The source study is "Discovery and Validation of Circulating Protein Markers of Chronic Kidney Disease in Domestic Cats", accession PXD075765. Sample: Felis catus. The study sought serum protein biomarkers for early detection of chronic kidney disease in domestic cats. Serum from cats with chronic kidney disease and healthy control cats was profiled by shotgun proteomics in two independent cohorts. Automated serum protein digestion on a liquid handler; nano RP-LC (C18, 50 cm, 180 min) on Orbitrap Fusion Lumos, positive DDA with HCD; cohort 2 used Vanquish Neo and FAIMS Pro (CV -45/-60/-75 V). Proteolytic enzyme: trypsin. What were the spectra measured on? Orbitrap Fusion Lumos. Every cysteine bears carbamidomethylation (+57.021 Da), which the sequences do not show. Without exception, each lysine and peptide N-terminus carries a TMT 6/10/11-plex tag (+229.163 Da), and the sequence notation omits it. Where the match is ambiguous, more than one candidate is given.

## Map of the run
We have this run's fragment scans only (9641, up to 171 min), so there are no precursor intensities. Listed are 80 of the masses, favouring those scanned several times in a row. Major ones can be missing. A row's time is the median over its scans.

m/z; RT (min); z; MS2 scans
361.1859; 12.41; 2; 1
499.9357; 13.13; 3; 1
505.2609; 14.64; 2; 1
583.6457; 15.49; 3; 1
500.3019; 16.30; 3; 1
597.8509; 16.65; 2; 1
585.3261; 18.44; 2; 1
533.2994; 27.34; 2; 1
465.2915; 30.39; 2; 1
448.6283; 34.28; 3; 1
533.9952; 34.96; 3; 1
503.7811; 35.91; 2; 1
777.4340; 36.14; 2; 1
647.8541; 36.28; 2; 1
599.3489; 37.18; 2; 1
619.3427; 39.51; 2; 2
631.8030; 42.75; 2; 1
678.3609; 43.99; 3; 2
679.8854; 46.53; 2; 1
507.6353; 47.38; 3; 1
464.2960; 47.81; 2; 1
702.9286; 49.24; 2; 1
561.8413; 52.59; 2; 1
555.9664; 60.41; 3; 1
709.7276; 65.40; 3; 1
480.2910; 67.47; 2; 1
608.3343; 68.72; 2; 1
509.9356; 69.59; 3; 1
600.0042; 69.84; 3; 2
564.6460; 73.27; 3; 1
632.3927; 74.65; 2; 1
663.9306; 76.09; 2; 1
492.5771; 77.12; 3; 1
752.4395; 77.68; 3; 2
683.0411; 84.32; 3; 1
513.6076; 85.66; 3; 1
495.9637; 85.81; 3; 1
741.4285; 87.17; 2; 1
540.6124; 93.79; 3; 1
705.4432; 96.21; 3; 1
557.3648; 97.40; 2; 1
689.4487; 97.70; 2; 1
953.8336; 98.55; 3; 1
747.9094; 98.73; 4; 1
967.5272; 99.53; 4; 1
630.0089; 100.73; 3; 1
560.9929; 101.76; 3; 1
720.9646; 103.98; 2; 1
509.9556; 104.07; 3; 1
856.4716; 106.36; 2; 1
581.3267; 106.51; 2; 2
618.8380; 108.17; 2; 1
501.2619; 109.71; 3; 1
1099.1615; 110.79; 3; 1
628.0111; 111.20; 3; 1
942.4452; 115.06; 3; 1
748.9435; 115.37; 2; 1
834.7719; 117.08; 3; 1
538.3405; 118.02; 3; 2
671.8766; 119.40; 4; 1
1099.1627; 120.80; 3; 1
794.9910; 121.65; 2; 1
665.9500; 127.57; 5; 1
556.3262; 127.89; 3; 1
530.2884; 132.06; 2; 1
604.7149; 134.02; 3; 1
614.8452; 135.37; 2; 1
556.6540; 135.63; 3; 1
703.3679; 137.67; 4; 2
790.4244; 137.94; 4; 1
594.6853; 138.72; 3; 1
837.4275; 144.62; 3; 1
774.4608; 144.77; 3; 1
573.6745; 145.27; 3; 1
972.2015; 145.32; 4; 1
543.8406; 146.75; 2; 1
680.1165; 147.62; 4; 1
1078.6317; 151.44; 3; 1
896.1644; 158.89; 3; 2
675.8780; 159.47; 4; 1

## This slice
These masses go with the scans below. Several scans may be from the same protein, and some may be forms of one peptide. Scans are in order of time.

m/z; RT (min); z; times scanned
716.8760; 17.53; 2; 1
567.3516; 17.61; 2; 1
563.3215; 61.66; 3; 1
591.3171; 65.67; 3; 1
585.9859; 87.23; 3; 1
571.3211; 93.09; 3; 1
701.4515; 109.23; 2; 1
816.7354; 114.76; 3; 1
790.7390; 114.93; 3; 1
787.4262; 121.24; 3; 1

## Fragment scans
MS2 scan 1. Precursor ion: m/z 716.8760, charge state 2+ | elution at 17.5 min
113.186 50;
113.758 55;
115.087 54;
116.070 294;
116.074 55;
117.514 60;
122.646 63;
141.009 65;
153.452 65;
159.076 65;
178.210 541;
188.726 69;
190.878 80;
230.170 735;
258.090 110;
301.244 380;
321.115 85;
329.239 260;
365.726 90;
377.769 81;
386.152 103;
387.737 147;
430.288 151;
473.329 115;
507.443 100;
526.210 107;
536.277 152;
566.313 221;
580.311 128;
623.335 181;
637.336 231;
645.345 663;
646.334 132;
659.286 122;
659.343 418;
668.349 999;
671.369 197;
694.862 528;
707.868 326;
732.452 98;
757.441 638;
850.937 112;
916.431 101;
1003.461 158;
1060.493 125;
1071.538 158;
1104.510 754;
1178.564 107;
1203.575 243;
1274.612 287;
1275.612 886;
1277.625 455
Sequences that fit:
1) VTSTRPCGAGTP	99%
Protein: Complement component C7 (C7, A0ABI7YWA4)
Fragment annotation: y1 116.070 | tag ion 230.170 | a1 301.244 | b1 329.239 | int PCGA 386.152 | b2 430.288 | b8-NH3++ 536.277 | b9++ 580.311 | y7 659.286 | b11++ 659.343 | p-H2O++ 707.868 | b5-NH3 757.441 | y9 916.431 | y10 1003.461 | b8-NH3 1071.538 | y11 1104.510

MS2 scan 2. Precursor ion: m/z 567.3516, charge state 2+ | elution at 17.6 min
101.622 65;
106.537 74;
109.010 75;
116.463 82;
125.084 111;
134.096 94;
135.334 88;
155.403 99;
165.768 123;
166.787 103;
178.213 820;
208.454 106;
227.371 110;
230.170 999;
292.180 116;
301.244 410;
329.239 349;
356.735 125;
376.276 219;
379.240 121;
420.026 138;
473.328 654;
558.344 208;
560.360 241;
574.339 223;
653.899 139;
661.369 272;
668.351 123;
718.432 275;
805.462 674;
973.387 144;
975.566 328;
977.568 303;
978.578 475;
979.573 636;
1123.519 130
Sequences that fit:
1) VSASSPK	98%
Protein: C2H2-type domain-containing protein (PHF20, A0ABI7ZPM5)
Fragment annotation: tag ion 230.170 | a1 301.244 | b1 329.239 | y1 376.276 | y2 473.328 | p-H2O++ 558.344 | y3 560.360 | b4 574.339 | b5 661.369 | y5 718.432 | y6 805.462

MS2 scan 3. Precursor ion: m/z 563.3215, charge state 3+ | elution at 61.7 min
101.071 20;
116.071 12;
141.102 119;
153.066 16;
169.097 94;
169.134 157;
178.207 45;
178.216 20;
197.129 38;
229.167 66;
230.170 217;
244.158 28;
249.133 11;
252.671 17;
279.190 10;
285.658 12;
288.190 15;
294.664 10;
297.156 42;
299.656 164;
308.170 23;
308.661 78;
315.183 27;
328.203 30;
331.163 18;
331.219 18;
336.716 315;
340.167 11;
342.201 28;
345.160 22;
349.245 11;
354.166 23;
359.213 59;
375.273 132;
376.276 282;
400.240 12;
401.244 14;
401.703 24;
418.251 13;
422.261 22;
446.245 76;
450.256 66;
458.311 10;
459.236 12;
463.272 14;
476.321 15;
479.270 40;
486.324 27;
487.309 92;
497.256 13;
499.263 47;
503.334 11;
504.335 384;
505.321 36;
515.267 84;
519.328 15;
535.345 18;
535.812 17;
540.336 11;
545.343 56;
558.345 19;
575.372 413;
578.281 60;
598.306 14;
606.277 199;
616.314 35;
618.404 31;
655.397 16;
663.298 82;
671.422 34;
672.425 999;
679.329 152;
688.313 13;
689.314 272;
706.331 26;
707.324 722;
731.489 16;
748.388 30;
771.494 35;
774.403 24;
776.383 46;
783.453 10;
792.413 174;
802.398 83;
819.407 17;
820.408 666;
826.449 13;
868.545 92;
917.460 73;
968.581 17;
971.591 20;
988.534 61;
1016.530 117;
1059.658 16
Sequences that fit:
1) ESCTLPVPAQK	99%
Protein: Complement component C7 (C7, A0ABI7YWA4)
Fragment annotation: Q immonium 101.071 | int PA-CO 141.102 | int PA 169.097 | int PV-CO 169.134 | int PV 197.129 | tag ion 230.170 | y2-NH3++ 244.158 | y2++ 252.671 | y3++ 288.190 | int PAQ 297.156 | y4-NH3++ 328.203 | a1 331.219 | y4++ 336.716 | b1 359.213 | y1 376.276 | a2 418.251 | b2 446.245 | y2-H2O 486.324 | y2-NH3 487.309 | y2 504.335 | y3-NH3 558.345 | y3 575.372 | a3 578.281 | b3 606.277 | y4-NH3 655.397 | y4 672.425 | a4 679.329 | b4-H2O 689.314 | b4 707.324 | y5 771.494 | a5 792.413 | b5-H2O 802.398 | b5 820.408 | y6 868.545 | b6 917.460 | a7 988.534 | b7 1016.530

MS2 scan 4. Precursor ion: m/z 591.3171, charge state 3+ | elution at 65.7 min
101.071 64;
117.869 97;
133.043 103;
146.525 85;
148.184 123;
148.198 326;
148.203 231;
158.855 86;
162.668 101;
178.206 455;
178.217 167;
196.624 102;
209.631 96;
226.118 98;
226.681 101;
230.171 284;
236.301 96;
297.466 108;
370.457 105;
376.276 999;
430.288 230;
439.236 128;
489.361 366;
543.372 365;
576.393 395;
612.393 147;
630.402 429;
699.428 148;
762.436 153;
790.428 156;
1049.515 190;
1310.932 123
Sequences that fit:
1) VTISCSGDM(+15.99)SLK	99%
Protein: Complement component C7 (C7, A0ABI7YWA4)
Fragment annotation: C(cam) immonium 133.043 | tag ion 230.171 | y1 376.276 | b2 430.288 | y6-H2O++ 439.236 | y2 489.361 | b3 543.372 | y3 576.393 | b4-H2O 612.393 | b4 630.402 | a5 762.436 | b5 790.428 | b8 1049.515

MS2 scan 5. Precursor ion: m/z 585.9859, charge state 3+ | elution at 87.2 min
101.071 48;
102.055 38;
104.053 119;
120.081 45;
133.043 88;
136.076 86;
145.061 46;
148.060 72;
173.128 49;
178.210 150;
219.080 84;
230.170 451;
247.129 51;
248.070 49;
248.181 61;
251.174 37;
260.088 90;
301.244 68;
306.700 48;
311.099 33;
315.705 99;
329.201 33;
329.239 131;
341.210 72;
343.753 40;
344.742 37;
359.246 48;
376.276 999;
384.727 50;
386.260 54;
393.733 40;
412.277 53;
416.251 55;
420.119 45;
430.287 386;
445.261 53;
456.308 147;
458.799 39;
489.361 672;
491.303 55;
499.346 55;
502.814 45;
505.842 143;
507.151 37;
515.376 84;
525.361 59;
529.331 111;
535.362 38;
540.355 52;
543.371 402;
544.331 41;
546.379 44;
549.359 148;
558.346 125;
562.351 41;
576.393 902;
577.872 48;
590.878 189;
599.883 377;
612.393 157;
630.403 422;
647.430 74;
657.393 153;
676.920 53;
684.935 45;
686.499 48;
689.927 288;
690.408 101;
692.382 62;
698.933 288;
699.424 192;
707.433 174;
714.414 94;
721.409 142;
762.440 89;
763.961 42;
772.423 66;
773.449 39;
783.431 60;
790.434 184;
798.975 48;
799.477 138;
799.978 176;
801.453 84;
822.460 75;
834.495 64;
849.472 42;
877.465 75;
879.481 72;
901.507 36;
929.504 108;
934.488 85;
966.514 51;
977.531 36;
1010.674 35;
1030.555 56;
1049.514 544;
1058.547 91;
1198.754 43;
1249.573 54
Against scan 4, this peptide measures about 15.99 Da lighter. Recurring here: scan 4's b2, b3, b4, b5, b8, y1, y2 and y3.
Sequences that fit:
1) VTISCSGDMSLK	99%
Protein: Complement component C7 (C7, A0ABI7YWA4)
Fragment annotation: M immonium 104.053 | C(cam) immonium 133.043 | int SG 145.061 | int MS 219.080 | tag ion 230.170 | int SC 248.070 | int SGD 260.088 | a1 301.244 | b1 329.239 | y1-NH3 359.246 | y1 376.276 | b2-H2O 412.277 | int CSGD 420.119 | b2 430.287 | y2 489.361 | a3 515.376 | b3-H2O 525.361 | b3 543.371 | y3 576.393 | b4-H2O 612.393 | b4 630.403 | y4-NH3 690.408 | y4 707.433 | a5 762.440 | b5-H2O 772.423 | b5 790.434 | y5 822.460 | a6 849.472 | b6 877.465 | y6 879.481 | b7 934.488 | y7 966.514 | b8 1049.514 | b10-H2O 1249.573

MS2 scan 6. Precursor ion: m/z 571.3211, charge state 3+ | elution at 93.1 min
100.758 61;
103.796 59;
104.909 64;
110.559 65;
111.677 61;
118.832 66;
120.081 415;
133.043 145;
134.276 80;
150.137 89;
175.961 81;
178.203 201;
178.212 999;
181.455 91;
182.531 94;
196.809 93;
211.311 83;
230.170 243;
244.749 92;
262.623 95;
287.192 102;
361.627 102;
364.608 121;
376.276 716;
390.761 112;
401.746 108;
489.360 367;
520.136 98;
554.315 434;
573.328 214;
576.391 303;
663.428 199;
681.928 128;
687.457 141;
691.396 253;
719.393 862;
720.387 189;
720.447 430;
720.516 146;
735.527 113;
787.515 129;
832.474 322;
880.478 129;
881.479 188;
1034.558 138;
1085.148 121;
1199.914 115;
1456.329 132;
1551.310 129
Sequences that fit:
1) GPSTFLCGSSLK	99%
Protein: Complement component C7 (C7, A0ABI7YWA4)
Fragment annotation: F immonium 120.081 | C(cam) immonium 133.043 | tag ion 230.170 | b1 287.192 | y1 376.276 | y2 489.360 | b4-H2O 554.315 | y3 576.391 | y4 663.428 | a5 691.396 | b5 719.393 | y5 720.447 | b6 832.474 | y6 880.478

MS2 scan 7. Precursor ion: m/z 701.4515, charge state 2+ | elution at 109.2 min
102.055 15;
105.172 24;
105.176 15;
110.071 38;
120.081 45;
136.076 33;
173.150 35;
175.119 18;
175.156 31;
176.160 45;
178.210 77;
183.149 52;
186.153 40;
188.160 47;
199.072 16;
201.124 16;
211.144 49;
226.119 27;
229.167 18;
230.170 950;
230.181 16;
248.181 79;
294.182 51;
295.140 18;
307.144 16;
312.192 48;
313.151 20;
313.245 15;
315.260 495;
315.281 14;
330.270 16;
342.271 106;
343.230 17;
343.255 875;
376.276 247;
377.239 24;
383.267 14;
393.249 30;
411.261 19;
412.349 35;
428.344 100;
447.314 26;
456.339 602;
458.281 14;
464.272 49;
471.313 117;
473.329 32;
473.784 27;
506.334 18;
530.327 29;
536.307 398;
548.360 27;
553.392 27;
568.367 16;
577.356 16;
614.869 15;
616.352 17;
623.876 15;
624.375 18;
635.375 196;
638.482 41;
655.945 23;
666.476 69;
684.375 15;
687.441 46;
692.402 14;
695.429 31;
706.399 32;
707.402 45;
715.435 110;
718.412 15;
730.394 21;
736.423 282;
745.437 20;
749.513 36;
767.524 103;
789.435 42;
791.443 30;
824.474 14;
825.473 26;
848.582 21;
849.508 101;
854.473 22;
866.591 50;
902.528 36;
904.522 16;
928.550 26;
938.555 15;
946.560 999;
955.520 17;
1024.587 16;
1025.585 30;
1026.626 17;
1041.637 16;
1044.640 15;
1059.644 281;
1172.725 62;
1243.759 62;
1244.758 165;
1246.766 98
Sequences that fit:
1) ILPLTVCK	99%
Protein: Complement component C7 (C7, A0ABI7YWA4)
Fragment annotation: int LP-CO 183.149 | int TV 201.124 | int LP 211.144 | tag ion 230.170 | int PLT-H2O 294.182 | int PLT 312.192 | a1 315.260 | b1 343.255 | y1 376.276 | int PLTV 411.261 | a2 428.344 | b2 456.339 | y6++ 473.784 | y7++ 530.327 | y2 536.307 | b3 553.392 | y3 635.375 | a4 638.482 | b4 666.476 | y4-H2O 718.412 | y4 736.423 | b5-H2O 749.513 | b5 767.524 | b6-H2O 848.582 | y5 849.508 | b6 866.591 | y6-H2O 928.550 | y6 946.560 | b7 1026.626 | y7-H2O 1041.637 | y7 1059.644
Likely also present: FSIEFTAK (2+, m/z 700.92): y2 447.314 | b2 464.272 | y3 548.360 | b3 577.356 | y4 695.429 | b4 706.399 | y5 824.474 | y7 1024.587

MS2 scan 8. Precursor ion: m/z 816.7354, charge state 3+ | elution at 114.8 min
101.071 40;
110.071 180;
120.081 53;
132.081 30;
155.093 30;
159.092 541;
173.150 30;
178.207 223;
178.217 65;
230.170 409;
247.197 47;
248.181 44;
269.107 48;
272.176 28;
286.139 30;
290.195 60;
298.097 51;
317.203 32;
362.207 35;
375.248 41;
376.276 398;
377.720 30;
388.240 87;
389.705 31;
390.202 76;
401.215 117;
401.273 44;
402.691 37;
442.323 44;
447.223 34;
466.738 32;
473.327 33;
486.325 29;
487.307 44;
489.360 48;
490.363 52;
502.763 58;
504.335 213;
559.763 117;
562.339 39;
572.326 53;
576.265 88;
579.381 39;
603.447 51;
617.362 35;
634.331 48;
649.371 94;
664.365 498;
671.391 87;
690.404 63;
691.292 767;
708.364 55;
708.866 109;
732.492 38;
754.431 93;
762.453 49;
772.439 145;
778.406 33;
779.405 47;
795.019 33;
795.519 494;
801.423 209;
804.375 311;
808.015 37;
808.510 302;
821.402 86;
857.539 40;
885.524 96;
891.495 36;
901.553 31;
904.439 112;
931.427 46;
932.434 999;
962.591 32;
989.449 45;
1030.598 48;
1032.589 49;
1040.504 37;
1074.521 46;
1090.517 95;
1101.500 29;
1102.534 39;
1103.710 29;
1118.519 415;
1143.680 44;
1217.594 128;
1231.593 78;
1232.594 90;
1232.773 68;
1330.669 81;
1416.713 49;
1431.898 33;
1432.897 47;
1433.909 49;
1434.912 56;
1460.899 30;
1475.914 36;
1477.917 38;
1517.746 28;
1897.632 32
Sequences that fit:
1) CGEDLQWLVGEMHCQK	99%
Protein: Complement component C7 (C7, A0ABI7YWA4)
Fragment annotation: Q immonium 101.071 | H immonium 110.071 | W immonium 159.092 | tag ion 230.170 | int MH 269.107 | int VGE 286.139 | int HC 298.097 | a1 362.207 | y1 376.276 | b1 390.202 | y4++ 401.215 | b2 447.223 | y5++ 466.738 | y2-H2O 486.325 | y2-NH3 487.307 | y2 504.335 | y7++ 559.763 | b3 576.265 | y3 664.365 | b4 691.292 | y4 801.423 | b5 804.375 | a6 904.439 | b6 932.434 | a7 1090.517 | b7 1118.519 | y8 1217.594 | b8 1231.593 | b8 isotope 1232.594 | b9 1330.669

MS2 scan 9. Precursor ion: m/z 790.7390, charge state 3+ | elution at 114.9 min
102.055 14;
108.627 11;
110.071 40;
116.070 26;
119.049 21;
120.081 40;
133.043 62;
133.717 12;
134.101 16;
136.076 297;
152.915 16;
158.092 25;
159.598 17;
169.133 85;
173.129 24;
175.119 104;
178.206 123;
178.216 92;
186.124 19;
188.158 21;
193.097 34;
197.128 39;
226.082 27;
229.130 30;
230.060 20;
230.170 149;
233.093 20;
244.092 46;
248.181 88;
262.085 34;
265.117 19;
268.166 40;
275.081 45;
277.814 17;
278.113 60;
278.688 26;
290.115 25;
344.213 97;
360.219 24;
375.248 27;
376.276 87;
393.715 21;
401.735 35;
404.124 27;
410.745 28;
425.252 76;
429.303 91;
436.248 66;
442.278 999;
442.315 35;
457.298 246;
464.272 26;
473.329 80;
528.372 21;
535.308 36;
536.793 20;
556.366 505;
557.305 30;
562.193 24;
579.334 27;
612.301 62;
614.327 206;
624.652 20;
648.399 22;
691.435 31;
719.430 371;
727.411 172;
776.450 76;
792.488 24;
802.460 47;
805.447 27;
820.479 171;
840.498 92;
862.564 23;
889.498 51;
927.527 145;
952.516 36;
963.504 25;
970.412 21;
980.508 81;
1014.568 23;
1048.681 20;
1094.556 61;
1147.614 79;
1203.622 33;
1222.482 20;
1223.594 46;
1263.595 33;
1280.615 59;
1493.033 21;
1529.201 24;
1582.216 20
Sequences that fit:
1) NIVYTCNEGYSLIGDPVAR	99%
Protein: Complement component C7 (C7, A0ABI7YWA4)
Fragment annotation: E immonium 102.055 | C(cam) immonium 133.043 | Y immonium 136.076 | y1-NH3 158.092 | int PV-CO 169.133 | y1 175.119 | int PV 197.128 | int NE-H2O 226.082 | y2-NH3 229.130 | tag ion 230.170 | int NE 244.092 | int TC 262.085 | int YT 265.117 | int PVA 268.166 | int CN 275.081 | b1 344.213 | int CNE 404.124 | y4-NH3 425.252 | a2 429.303 | y4 442.278 | b2 457.298 | y9++ 464.272 | a3 528.372 | y10-H2O++ 536.793 | b3 556.366 | y5 557.305 | y6 614.327 | a4 691.435 | b4 719.430 | y7 727.411 | a5 792.488 | b5-H2O 802.460 | b5 820.479 | y8 840.498 | y9 927.527 | a6 952.516 | b6 980.508 | b7 1094.556 | y11 1147.614 | b8 1223.594 | b9-NH3 1263.595 | b9 1280.615

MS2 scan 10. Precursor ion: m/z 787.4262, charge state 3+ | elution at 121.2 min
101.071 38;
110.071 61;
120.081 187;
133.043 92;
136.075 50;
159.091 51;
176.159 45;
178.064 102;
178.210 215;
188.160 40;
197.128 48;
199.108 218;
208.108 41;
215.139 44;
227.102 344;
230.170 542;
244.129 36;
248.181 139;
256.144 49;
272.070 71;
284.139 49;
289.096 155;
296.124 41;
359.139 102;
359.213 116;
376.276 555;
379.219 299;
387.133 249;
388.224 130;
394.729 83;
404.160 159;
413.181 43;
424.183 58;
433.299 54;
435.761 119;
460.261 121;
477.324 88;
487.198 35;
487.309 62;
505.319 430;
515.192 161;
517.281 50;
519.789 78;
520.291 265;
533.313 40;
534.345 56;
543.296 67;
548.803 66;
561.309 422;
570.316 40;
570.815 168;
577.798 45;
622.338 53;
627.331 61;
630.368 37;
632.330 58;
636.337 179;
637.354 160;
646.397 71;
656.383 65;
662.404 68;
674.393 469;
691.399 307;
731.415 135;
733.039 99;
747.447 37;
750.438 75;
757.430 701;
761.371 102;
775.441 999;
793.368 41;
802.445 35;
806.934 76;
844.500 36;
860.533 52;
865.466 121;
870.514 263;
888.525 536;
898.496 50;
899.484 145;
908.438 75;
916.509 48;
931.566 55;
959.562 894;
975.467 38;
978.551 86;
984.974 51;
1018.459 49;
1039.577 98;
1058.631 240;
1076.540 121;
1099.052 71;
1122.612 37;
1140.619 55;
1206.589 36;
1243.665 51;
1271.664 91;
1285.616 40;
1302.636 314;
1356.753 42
Sequences that fit:
1) ETTLTLAVPECQPWEK	99%
Protein: Complement component C7 (C7, A0ABI7YWA4)
Fragment annotation: Q immonium 101.071 | C(cam) immonium 133.043 | W immonium 159.091 | int VP 197.128 | int PE-CO 199.108 | int TL 215.139 | int PE 227.102 | tag ion 230.170 | int PW-CO 256.144 | int PW 284.139 | int CQ 289.096 | b1 359.213 | y1 376.276 | int PEC 387.133 | y4++ 394.729 | int PWE 413.181 | b2 460.261 | y2-H2O 487.309 | y2 505.319 | int PECQ 515.192 | a3 533.313 | b3-H2O 543.296 | b3 561.309 | a4 646.397 | b4-H2O 656.383 | b4 674.393 | y3 691.399 | a5 747.447 | b5-H2O 757.430 | b5 775.441 | a6 860.533 | b6-H2O 870.514 | b6 888.525 | y5-H2O 898.496 | y5-NH3 899.484 | y5 916.509 | a7 931.566 | b7 959.562 | b8 1058.631 | y6 1076.540 | y8-NH3 1285.616 | y8 1302.636

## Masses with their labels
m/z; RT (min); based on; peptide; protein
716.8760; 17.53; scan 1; VTSTRPCGAGTP; Complement component C7 (A0ABI7YWA4)
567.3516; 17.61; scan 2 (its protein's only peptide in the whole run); VSASSPK; PHF20 (rests on one peptide)
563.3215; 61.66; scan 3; ESCTLPVPAQK; Complement component C7 (A0ABI7YWA4)
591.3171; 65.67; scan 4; VTISCSGDM(+15.99)SLK; Complement component C7 (A0ABI7YWA4)
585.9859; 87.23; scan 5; VTISCSGDMSLK; Complement component C7 (A0ABI7YWA4)
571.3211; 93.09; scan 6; GPSTFLCGSSLK; Complement component C7 (A0ABI7YWA4)
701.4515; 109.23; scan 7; ILPLTVCK; Complement component C7 (A0ABI7YWA4)
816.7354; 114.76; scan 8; CGEDLQWLVGEMHCQK; Complement component C7 (A0ABI7YWA4)
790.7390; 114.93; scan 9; NIVYTCNEGYSLIGDPVAR; Complement component C7 (A0ABI7YWA4)
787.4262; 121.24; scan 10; ETTLTLAVPECQPWEK; Complement component C7 (A0ABI7YWA4)

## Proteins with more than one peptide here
- Scans 1, 3, 4, 5, 6, 7, 8, 9 and 10: 8 peptides of Complement component C7 (C7, A0ABI7YWA4). These scans cover residues 644-678, 705-728, 742-757, 787-794, 811-821 and 882-893 of its 893 residues.